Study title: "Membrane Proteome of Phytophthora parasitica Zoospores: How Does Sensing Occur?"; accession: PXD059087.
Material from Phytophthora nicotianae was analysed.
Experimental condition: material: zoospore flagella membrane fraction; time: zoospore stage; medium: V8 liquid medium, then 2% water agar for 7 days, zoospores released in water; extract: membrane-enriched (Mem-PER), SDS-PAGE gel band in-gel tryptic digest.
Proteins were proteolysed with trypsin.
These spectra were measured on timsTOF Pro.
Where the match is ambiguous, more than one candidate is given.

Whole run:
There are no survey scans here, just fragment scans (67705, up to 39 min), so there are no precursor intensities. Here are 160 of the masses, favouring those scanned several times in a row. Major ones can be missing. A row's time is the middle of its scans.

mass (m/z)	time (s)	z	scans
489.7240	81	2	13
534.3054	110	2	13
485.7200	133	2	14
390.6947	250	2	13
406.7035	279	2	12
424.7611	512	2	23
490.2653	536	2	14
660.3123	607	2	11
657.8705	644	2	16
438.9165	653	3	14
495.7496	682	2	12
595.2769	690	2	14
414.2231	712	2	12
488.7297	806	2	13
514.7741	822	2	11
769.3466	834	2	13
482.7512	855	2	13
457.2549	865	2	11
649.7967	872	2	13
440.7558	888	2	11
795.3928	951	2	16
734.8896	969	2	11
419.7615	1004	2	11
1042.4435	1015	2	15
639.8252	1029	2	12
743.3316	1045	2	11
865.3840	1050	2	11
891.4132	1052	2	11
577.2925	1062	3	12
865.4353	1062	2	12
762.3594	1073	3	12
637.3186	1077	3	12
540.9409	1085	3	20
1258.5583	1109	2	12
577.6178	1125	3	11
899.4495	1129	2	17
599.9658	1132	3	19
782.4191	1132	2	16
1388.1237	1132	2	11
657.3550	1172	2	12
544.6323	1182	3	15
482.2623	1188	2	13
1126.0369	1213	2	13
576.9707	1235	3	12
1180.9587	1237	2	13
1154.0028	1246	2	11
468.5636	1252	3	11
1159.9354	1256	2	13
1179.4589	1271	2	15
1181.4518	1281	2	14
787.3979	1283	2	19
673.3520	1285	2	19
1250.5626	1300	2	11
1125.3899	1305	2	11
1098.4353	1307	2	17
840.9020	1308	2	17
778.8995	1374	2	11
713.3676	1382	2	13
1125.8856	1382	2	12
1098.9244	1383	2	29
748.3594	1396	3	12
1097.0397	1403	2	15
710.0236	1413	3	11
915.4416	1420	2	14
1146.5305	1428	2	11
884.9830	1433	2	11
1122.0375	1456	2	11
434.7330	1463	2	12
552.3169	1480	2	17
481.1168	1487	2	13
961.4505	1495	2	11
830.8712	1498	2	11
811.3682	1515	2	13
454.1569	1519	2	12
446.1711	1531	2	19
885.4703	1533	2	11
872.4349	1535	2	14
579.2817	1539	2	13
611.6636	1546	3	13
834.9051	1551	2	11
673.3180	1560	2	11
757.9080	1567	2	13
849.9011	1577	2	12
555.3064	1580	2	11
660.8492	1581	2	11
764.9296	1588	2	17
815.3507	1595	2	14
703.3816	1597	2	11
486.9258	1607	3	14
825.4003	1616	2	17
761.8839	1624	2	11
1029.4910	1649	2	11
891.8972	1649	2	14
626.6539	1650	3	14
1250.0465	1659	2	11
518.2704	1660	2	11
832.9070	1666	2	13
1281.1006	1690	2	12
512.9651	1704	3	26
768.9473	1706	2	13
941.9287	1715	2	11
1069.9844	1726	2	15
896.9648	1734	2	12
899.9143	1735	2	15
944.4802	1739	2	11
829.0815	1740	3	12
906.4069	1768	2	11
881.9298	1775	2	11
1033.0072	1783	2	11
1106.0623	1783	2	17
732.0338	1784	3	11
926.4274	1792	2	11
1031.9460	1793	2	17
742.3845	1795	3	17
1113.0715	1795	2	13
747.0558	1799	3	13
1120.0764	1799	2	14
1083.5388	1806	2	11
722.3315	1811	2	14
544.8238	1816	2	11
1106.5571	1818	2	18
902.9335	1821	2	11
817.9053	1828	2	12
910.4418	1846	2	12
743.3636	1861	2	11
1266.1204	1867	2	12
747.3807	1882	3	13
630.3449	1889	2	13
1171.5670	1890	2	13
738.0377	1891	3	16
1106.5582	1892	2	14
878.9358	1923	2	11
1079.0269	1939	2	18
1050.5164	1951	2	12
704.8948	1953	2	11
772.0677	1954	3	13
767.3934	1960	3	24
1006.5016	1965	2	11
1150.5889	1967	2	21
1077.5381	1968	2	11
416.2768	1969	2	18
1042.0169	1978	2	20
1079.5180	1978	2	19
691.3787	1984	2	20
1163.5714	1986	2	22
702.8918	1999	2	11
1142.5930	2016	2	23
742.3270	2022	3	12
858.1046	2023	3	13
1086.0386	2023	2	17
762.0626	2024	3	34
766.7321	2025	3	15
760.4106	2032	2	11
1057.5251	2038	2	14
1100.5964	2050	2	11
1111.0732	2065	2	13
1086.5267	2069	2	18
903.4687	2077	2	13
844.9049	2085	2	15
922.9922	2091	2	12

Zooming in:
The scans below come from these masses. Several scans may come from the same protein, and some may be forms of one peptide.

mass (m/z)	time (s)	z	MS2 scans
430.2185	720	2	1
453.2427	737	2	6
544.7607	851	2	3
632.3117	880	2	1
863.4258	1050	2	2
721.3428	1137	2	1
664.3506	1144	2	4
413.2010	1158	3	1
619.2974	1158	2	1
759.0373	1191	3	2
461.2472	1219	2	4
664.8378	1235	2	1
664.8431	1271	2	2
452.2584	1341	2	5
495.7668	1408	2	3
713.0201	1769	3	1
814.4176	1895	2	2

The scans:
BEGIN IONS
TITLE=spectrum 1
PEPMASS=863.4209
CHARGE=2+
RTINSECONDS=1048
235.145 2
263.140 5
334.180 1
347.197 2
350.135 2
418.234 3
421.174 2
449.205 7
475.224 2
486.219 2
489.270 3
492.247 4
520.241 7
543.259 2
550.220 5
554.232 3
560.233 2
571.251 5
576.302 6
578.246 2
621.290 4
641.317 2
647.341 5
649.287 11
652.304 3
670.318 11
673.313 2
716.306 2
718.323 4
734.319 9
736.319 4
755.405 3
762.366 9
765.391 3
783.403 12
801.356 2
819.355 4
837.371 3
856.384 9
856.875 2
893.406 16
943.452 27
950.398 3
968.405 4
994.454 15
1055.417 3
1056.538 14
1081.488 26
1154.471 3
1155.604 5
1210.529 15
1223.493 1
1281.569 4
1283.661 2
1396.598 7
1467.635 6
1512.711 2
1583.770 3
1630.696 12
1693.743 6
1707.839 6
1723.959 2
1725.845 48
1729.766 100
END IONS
Top candidate: AAAGGDGAVLPEEGATSPR
Probability: 0.90
Protein: AP-2 complex subunit alpha (AM588_10003285, W2JM12)
Ion assignments:
  571.251 b8
  652.304 b9-H2O
  670.318 b9
  755.405 a10
  765.391 b10-H2O
  783.403 b10
  943.452 y9
  1056.538 y10
  1155.604 y11
  1283.661 y13
  1583.770 y17
  1725.845 parent

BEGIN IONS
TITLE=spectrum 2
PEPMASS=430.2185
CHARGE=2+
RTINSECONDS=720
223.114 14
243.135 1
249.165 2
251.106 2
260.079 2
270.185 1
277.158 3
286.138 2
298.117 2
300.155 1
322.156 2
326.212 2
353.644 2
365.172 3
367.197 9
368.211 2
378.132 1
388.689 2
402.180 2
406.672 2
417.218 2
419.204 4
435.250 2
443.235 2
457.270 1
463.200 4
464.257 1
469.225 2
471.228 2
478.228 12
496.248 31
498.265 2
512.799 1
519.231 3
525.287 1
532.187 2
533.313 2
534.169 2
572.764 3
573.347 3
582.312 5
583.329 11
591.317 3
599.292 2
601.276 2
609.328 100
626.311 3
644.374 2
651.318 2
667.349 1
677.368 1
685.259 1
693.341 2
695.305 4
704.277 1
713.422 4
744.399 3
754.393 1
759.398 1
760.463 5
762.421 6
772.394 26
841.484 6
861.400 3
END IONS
Top candidate: SYIEGYK
Probability: 0.90
Protein: Fructose-1,6-bisphosphatase, cytosolic (AM587_10008768, A0A0W8DV53)
Ion assignments:
  223.114 a2
  243.135 int IE
  251.106 b2
  277.158 int YI
  367.197 y3
  478.228 y4-H2O
  496.248 y4
  591.317 y5-H2O
  609.328 y5
  695.305 b6-H2O
  754.393 y6-H2O
  772.394 y6

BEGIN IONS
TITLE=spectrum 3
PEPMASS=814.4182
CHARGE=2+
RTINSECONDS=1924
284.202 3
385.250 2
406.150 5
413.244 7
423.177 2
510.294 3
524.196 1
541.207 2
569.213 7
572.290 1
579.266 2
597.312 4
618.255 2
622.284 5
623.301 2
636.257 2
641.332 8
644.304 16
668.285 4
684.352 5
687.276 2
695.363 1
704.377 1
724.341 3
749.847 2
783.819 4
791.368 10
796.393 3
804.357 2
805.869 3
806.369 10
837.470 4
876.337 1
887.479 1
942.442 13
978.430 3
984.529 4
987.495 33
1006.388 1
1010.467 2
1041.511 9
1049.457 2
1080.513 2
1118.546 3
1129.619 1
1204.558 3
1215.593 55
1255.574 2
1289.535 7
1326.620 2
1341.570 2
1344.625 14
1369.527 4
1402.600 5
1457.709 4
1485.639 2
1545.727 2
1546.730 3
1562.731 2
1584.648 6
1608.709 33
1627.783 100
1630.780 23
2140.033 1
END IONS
Top candidate: AVLEPMPVFPENRE
Probability: 0.99
Protein: AP-2 complex subunit alpha (AM588_10003285, W2JM12)
Ion assignments:
  284.202 b3
  385.250 a4
  413.244 b4
  510.294 b5
  572.290 int PMPVF
  641.332 b6
  644.304 y5
  791.368 y6
  837.470 b8
  984.529 b9
  987.495 y8
  1118.546 y9
  1215.593 y10
  1326.620 y11-H2O
  1344.625 y11
  1457.709 y12

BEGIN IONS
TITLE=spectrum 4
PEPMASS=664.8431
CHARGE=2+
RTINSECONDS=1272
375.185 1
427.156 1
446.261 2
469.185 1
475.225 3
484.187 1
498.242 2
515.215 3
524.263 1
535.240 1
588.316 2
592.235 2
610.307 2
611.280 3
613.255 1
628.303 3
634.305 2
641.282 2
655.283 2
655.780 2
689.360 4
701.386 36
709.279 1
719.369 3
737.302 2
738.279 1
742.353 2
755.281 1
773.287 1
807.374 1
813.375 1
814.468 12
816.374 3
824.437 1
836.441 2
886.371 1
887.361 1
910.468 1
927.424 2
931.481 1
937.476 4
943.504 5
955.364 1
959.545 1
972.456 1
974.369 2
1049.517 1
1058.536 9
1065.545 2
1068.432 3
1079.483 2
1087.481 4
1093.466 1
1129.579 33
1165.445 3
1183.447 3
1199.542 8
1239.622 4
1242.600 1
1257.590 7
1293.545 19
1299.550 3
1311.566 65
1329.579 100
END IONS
Top candidate: AQADELPSQ[Deamidated]LAGK
Probability: 0.40
Protein: AP-2 complex subunit alpha (AM588_10003285, W2JM12), if the peptide is right
Ion assignments:
  515.215 b5
  628.303 b6
  701.386 y7
  814.468 y8
  943.504 y9
  1058.536 y10
  1129.579 y11
  1239.622 y12-H2O

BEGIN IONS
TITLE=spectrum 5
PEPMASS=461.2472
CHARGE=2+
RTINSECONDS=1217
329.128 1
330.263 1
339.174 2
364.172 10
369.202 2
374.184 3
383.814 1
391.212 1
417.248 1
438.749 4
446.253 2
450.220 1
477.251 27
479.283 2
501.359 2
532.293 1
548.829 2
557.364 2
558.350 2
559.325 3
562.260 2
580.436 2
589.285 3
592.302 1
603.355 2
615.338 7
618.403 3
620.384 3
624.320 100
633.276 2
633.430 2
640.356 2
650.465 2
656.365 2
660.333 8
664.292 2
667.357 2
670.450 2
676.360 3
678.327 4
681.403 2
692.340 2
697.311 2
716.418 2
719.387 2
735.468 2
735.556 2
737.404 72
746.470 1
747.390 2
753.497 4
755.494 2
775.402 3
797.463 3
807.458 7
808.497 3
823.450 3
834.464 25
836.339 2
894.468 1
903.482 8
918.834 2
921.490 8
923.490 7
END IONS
Top candidate: SPIFLGC[Carbamidomethyl]K
Probability: 0.99
Protein: Fructose-1,6-bisphosphatase, cytosolic (AM587_10008768, A0A0W8DV53)
Ion assignments:
  364.172 y3
  369.202 y6++
  477.251 y4
  615.338 b6
  624.320 y5
  737.404 y6
  834.464 y7
  921.490 parent

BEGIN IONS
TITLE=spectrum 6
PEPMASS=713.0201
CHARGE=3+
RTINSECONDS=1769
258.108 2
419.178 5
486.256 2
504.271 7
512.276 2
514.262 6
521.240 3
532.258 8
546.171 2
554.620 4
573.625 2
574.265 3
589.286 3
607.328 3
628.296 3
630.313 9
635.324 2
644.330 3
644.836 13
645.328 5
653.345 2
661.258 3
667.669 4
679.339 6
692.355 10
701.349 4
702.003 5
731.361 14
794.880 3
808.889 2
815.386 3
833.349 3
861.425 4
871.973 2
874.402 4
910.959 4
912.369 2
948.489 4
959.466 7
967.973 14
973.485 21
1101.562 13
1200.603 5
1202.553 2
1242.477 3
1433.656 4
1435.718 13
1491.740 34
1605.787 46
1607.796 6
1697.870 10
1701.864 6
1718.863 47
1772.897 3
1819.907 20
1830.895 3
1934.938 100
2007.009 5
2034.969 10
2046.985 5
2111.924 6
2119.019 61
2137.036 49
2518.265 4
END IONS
Top candidate: TTDTLNGFSVQLETGNHFR
Probability: 0.99
Protein: AP-2 complex subunit alpha (AM588_10003285, W2JM12)
Ion assignments:
  419.178 b4
  504.271 a5
  532.258 b5
  628.296 b6-H2O
  630.313 y5
  635.324 y11-H2O++
  644.330 y11++
  731.361 y6
  794.880 y14-NH3++
  959.466 y17-NH3++
  967.973 y17++
  973.485 y8
  1200.603 y10
  1491.740 y13
  1605.787 y14
  1718.863 y15
  1819.907 y16
  1934.938 y17
  2137.036 parent

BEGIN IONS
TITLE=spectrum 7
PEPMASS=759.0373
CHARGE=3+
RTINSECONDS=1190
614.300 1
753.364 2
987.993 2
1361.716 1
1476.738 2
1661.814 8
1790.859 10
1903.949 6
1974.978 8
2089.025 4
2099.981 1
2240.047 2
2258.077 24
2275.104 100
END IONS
Top candidate: WNALEGQDREQQEVVSATSK
Probability: 0.90
Protein: AP-2 complex subunit alpha (AM588_10003285, W2JM12)
Ion assignments:
  614.300 b5
  753.364 parent-NH3+++
  987.993 y18++
  1361.716 y12
  1476.738 y13
  1661.814 y15
  1790.859 y16
  1903.949 y17
  1974.978 y18
  2089.025 y19
  2275.104 parent

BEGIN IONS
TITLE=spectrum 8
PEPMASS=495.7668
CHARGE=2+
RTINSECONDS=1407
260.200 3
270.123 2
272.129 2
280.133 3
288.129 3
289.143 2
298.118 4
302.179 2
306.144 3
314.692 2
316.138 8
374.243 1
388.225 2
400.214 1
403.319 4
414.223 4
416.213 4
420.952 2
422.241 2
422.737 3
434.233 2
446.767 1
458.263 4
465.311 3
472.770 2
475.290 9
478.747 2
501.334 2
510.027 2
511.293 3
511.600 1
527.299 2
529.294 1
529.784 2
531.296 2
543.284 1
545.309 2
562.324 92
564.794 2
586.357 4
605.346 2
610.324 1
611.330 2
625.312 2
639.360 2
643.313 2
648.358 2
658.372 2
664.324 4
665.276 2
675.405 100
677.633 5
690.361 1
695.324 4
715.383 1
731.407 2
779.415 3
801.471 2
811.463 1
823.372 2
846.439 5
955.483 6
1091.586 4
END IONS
Top candidate: EWLSTNLK
Probability: 0.99
Protein: AP-2 complex subunit alpha (AM588_10003285, W2JM12)
Ion assignments:
  260.200 y2
  298.118 b2-H2O
  316.138 b2
  374.243 y3
  422.241 y7-H2O++
  422.737 y7-NH3++
  458.263 y4-NH3
  475.290 y4
  562.324 y5
  658.372 y6-NH3
  675.405 y6

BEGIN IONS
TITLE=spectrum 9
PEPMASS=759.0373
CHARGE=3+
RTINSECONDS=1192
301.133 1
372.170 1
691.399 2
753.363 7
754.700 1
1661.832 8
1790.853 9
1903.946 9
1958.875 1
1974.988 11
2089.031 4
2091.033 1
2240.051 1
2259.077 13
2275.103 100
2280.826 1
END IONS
Same precursor as scan 7 and at about the same time. Recurring here: scan 7's y15, y16, y17, y18 and y19.
Top candidate: WNALEGQDREQQEVVSATSK
Probability: 0.90
Protein: AP-2 complex subunit alpha (AM588_10003285, W2JM12)
Ion assignments:
  301.133 b2
  372.170 b3
  691.399 y7
  753.363 parent-NH3+++
  1661.832 y15
  1790.853 y16
  1903.946 y17
  1974.988 y18
  2089.031 y19
  2275.103 parent

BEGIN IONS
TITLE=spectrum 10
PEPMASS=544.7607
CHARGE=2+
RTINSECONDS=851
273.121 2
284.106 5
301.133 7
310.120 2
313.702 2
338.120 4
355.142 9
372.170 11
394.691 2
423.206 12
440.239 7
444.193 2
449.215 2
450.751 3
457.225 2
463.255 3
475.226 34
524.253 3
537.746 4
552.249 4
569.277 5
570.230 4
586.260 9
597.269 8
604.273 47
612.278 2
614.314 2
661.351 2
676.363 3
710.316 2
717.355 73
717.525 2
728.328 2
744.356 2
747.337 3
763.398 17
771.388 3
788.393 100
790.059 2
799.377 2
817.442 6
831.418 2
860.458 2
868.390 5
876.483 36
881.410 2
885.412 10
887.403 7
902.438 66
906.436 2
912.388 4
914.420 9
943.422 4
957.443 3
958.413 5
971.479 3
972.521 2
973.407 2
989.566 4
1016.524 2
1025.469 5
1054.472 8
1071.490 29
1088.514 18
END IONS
Relative to scan 7, the neutral mass is about 1186.58 Da lighter. Shifted by that mass: scan 7's y15 to 475.226 (y4 here), y16 to 604.273 (y5 here), y17 to 717.355 (y6 here), y18 to 788.393 (y7 here), y19 to 902.438 (y8 here).
Top candidate: WNALEGQDR
Probability: 0.99
Protein: AP-2 complex subunit alpha (AM588_10003285, W2JM12)
Ion assignments:
  273.121 y2-NH3
  284.106 b2-NH3
  301.133 b2
  355.142 b3-NH3
  372.170 b3
  475.226 y4
  586.260 y5-H2O
  597.269 b5-NH3
  604.273 y5
  717.355 y6
  788.393 y7
  799.377 b7
  885.412 y8-NH3
  902.438 y8
  1088.514 parent

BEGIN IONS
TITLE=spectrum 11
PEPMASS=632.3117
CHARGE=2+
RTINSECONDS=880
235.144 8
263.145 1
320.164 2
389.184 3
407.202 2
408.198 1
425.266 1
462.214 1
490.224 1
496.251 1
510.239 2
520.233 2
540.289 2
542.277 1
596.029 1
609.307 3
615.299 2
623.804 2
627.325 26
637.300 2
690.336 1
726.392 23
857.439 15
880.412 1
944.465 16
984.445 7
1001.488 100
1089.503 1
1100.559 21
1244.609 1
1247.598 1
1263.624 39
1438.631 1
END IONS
Top candidate: YVGSMVSDIHR
Probability: 0.99
Protein: Fructose-1,6-bisphosphatase, cytosolic (AM587_10008768, A0A0W8DV53)
Ion assignments:
  235.144 a2
  320.164 b3
  389.184 b4-H2O
  425.266 y3
  540.289 y4
  542.277 y10-NH3++
  609.307 y5-H2O
  623.804 parent-NH3++
  627.325 y5
  637.300 b6
  726.392 y6
  857.439 y7
  944.465 y8
  984.445 y9-NH3
  1001.488 y9
  1089.503 b10
  1100.559 y10
  1263.624 parent

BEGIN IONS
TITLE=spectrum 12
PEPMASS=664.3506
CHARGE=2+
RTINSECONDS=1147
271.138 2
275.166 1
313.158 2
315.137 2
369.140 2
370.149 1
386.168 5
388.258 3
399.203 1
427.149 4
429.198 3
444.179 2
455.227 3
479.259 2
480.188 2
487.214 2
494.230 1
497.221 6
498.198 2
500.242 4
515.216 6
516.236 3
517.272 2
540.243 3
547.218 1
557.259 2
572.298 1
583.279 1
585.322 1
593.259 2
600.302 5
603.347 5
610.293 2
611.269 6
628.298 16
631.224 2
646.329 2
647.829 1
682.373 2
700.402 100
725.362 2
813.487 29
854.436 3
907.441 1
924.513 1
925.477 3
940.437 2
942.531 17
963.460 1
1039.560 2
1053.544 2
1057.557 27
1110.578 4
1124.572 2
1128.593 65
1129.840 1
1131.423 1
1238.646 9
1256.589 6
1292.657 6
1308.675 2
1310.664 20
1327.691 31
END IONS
Top candidate: AQADELPSQLAGK
Probability: 0.99
Protein: AP-2 complex subunit alpha (AM588_10003285, W2JM12)
Ion assignments:
  271.138 b3
  369.140 b4-NH3
  386.168 b4
  388.258 y4
  429.198 int ADEL
  487.214 a5
  515.216 b5
  600.302 a6
  603.347 y6
  610.293 b6-H2O
  611.269 b6-NH3
  628.298 b6
  700.402 y7
  813.487 y8
  924.513 y9-H2O
  940.437 b9
  942.531 y9
  1039.560 y10-H2O
  1057.557 y10
  1110.578 y11-H2O
  1124.572 b11
  1128.593 y11
  1238.646 y12-H2O
  1327.691 parent

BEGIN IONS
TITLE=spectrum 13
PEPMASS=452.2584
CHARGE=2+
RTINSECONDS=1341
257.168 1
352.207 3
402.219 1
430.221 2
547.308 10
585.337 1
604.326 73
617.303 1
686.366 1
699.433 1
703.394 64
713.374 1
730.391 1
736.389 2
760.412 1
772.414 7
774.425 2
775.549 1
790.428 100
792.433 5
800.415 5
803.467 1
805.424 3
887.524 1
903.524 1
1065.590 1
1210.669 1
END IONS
Top candidate: LSVGC[Carbamidomethyl]LVR
Probability: 0.99
Protein: AP-2 complex subunit alpha (AM588_10003285, W2JM12)
Ion assignments:
  547.308 y4
  604.326 y5
  686.366 y6-NH3
  703.394 y6
  772.414 y7-H2O
  790.428 y7

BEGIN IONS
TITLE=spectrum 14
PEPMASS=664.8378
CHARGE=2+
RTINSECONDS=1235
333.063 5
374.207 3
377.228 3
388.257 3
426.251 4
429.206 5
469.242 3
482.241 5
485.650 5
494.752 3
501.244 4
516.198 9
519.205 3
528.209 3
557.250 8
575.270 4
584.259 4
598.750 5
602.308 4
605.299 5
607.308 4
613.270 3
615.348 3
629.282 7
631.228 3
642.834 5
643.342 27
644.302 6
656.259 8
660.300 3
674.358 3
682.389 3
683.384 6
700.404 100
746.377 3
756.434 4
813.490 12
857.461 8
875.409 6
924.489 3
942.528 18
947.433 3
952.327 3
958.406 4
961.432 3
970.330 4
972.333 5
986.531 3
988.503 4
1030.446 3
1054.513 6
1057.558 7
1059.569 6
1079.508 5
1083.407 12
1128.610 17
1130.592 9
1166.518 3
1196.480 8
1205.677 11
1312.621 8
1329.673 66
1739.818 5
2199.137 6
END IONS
Against scan 12, the neutral mass is about 0.97 Da heavier. Shared peaks include that scan's y4, y7, y8, y9 and y10. Shifted by that mass: scan 12's b5 to 516.198, b6 to 629.282.
Top candidate: AQ[Deamidated]ADELPSQLAGK
Probability: 0.98
Protein: AP-2 complex subunit alpha (AM588_10003285, W2JM12)
Ion assignments:
  388.257 y4
  516.198 b5
  629.282 b6
  682.389 y7-H2O
  683.384 y7-NH3
  700.404 y7
  813.490 y8
  942.528 y9
  1054.513 b10
  1057.558 y10

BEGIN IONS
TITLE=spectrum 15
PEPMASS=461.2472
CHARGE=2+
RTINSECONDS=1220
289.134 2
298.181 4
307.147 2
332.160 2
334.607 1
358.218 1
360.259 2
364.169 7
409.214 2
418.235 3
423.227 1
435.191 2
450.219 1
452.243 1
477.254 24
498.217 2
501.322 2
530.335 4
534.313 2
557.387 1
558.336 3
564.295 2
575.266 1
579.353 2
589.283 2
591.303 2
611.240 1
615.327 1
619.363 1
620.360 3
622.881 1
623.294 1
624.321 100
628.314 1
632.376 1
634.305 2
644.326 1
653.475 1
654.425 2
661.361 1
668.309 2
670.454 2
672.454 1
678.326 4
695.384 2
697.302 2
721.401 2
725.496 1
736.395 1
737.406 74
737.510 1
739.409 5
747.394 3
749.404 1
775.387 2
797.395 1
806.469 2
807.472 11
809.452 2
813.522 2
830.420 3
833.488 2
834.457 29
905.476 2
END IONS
The same precursor as scan 5 and at about the same time. Recurring here: that scan's y3, y4, y5, y6 and y7.
Top candidate: SPIFLGC[Carbamidomethyl]K
Probability: 0.99
Protein: Fructose-1,6-bisphosphatase, cytosolic (AM587_10008768, A0A0W8DV53)
Ion assignments:
  289.134 y2-H2O
  298.181 b3
  307.147 y2
  358.218 int PIF
  364.169 y3
  409.214 y7-NH3++
  452.243 parent-H2O++
  477.254 y4
  558.336 b5
  624.321 y5
  737.406 y6
  747.394 a7
  775.387 b7
  834.457 y7

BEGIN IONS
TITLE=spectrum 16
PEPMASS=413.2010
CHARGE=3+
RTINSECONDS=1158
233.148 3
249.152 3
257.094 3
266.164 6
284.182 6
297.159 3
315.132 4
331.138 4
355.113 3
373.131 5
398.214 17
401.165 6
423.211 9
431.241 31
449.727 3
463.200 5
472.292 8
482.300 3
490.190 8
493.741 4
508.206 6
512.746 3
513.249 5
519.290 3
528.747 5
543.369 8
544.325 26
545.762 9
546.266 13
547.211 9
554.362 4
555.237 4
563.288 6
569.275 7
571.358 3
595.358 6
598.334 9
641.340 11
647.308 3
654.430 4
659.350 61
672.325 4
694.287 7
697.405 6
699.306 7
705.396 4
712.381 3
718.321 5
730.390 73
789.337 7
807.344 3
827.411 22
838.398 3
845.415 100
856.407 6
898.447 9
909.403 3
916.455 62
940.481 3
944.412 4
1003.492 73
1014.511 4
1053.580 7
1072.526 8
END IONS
Top candidate: FSSADADLFHK
Probability: 0.99
Protein: Fructose-1,6-bisphosphatase, cytosolic (AM587_10008768, A0A0W8DV53)
Ion assignments:
  266.164 y2-H2O
  423.211 y7++
  431.241 y3
  449.727 y8-H2O++
  490.190 b5-H2O
  508.206 b5
  513.249 int DLFH
  544.325 y4
  545.762 y10++
  641.340 y5-H2O
  659.350 y5
  712.381 y6-H2O
  730.390 y6
  789.337 b8-H2O
  807.344 b8
  827.411 y7-H2O
  845.415 y7
  898.447 y8-H2O
  916.455 y8
  1003.492 y9

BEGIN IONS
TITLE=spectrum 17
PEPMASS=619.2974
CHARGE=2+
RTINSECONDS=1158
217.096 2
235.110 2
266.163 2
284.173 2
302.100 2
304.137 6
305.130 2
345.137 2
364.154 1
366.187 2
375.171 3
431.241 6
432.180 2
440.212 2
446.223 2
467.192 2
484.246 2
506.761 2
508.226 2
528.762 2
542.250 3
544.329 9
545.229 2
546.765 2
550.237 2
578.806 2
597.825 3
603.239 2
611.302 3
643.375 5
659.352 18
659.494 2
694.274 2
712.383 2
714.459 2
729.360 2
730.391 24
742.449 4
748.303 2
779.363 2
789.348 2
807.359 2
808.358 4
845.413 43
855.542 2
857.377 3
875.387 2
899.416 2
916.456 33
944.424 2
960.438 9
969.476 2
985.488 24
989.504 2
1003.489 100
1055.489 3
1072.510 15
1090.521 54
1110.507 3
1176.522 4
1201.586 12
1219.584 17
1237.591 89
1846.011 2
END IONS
The same neutral mass as scan 16, in a different charge state and at about the same time. Recurring here: scan 16's b8, y3, y4, y5, y6, y7, y8 and y9.
Top candidate: FSSADADLFHK
Probability: 0.99
Protein: Fructose-1,6-bisphosphatase, cytosolic (AM587_10008768, A0A0W8DV53)
Ion assignments:
  217.096 b2-H2O
  235.110 b2
  266.163 y2-H2O
  284.173 y2
  302.100 int DAD
  375.171 b4-H2O
  431.241 y3
  544.329 y4
  659.352 y5
  694.274 b7
  712.383 y6-H2O
  730.391 y6
  779.363 a8
  789.348 b8-H2O
  807.359 b8
  845.413 y7
  899.416 y8-NH3
  916.456 y8
  985.488 y9-H2O
  1003.489 y9
  1072.510 y10-H2O
  1090.521 y10
  1237.591 parent

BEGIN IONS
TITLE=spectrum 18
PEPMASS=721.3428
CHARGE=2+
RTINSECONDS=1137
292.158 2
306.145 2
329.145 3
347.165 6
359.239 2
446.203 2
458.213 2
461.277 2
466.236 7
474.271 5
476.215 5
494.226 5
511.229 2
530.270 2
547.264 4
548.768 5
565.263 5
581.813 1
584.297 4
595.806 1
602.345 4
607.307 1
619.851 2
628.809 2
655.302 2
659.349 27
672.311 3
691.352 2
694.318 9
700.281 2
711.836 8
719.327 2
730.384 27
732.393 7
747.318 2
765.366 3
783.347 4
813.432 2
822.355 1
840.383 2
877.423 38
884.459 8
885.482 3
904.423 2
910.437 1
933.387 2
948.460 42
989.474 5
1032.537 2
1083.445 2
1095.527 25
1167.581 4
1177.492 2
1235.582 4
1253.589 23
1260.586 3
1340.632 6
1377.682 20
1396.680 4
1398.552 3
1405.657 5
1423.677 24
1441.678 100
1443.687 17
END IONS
Top candidate: TSSAFAM[Oxidation]AGQDALR
Probability: 0.99
Protein: AP-2 complex subunit alpha (AM588_10003285, W2JM12)
Ion assignments:
  306.145 int SAF
  329.145 b4-H2O
  359.239 y3
  474.271 y4
  476.215 b5-H2O
  494.226 b5
  565.263 b6
  659.349 y6
  730.384 y7
  822.355 b9-H2O
  877.423 y8
  884.459 y9-CH4SO
  904.423 b10-CH4SO
  948.460 y9
  1083.445 b11
  1095.527 y10
  1235.582 y12-H2O
  1253.589 y12
  1340.632 y13
  1441.678 parent

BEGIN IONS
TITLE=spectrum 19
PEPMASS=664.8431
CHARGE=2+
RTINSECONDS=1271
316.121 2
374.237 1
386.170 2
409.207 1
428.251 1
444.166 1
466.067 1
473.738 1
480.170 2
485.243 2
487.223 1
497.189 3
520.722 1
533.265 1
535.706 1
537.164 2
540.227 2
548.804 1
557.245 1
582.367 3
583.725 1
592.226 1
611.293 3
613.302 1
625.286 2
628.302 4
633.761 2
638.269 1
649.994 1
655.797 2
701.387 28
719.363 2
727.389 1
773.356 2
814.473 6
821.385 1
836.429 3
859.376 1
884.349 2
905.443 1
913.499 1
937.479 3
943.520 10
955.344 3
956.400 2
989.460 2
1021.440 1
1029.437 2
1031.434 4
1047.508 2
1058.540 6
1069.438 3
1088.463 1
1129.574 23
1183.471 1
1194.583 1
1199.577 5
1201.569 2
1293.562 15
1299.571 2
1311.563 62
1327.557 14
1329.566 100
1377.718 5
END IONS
Relative to scan 12, the neutral mass is about 0.99 Da heavier. Shared peaks include scan 12's b4 and b6. Moved by the same mass: scan 12's y7 to 701.387, y8 to 814.473, y9 to 943.520, y10 to 1058.540, y11 to 1129.574.
Top candidate: AQADELPSQ[Deamidated]LAGK
Probability: 0.55
Protein: AP-2 complex subunit alpha (AM588_10003285, W2JM12), if the peptide is right
Ion assignments:
  386.170 b4
  628.302 b6
  701.387 y7
  814.473 y8
  943.520 y9
  1058.540 y10
  1129.574 y11

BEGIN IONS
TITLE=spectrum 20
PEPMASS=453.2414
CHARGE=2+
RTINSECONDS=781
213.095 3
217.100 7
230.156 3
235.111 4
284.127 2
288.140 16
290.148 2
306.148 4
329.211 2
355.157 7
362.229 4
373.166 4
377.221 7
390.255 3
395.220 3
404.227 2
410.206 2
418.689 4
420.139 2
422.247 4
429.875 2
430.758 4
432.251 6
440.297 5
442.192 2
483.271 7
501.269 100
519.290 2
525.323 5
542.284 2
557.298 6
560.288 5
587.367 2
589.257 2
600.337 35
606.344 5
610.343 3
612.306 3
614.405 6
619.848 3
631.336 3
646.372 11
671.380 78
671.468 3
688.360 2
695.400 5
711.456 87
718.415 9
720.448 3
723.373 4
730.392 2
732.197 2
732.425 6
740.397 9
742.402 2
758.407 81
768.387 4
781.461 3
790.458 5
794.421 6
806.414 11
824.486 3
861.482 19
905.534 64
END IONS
Top candidate: FSAVPDAAK
Probability: 0.99
Protein: Fructose-1,6-bisphosphatase, cytosolic (AM587_10008768, A0A0W8DV53)
Ion assignments:
  217.100 b2-H2O
  235.111 b2
  284.127 int PDA
  288.140 b3-H2O
  306.148 b3
  501.269 y5
  600.337 y6
  671.380 y7
  740.397 y8-H2O
  758.407 y8

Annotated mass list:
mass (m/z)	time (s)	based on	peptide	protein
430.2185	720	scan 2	SYIEGYK	Fructose-1,6-bisphosphatase, cytosolic (A0A0W8DV53)
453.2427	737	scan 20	FSAVPDAAK	Fructose-1,6-bisphosphatase, cytosolic (A0A0W8DV53)
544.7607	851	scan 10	WNALEGQDR	AP-2 complex subunit alpha (W2JM12)
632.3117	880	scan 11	YVGSMVSDIHR	Fructose-1,6-bisphosphatase, cytosolic (A0A0W8DV53)
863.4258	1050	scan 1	AAAGGDGAVLPEEGATSPR	AP-2 complex subunit alpha (W2JM12)
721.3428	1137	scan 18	TSSAFAM[Oxidation]AGQDALR	AP-2 complex subunit alpha (W2JM12)
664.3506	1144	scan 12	AQADELPSQLAGK	AP-2 complex subunit alpha (W2JM12)
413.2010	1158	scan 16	FSSADADLFHK	Fructose-1,6-bisphosphatase, cytosolic (A0A0W8DV53)
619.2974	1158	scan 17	FSSADADLFHK	Fructose-1,6-bisphosphatase, cytosolic (A0A0W8DV53)
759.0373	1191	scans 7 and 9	WNALEGQDREQQEVVSATSK	AP-2 complex subunit alpha (W2JM12)
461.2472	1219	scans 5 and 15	SPIFLGC[Carbamidomethyl]K	Fructose-1,6-bisphosphatase, cytosolic (A0A0W8DV53)
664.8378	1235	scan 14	AQ[Deamidated]ADELPSQLAGK	AP-2 complex subunit alpha (W2JM12)
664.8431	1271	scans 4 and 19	AQADELPSQ[Deamidated]LAGK (uncertain)	AP-2 complex subunit alpha (W2JM12), if the peptide is right
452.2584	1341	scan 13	LSVGC[Carbamidomethyl]LVR	AP-2 complex subunit alpha (W2JM12)
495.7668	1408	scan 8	EWLSTNLK	AP-2 complex subunit alpha (W2JM12)
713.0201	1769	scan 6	TTDTLNGFSVQLETGNHFR	AP-2 complex subunit alpha (W2JM12)
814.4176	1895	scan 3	AVLEPMPVFPENRE	AP-2 complex subunit alpha (W2JM12)

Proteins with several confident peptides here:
- Scans 1, 3, 6, 7, 8, 9, 10, 12, 13, 14 and 18: 9 peptides of AP-2 complex subunit alpha (AM588_10003285, W2JM12). These scans cover residues 627-640, 653-671, 699-712, 788-819, 879-898, 906-913 and 946-953 of its 987 residues. Scans 4 and 19 may belong here too.
- Scans 2, 5, 11, 15, 16, 17 and 20: 5 peptides of Fructose-1,6-bisphosphatase, cytosolic (AM587_10008768, A0A0W8DV53). These scans cover residues 25-51, 390-400 and 460-467 of its 483 residues.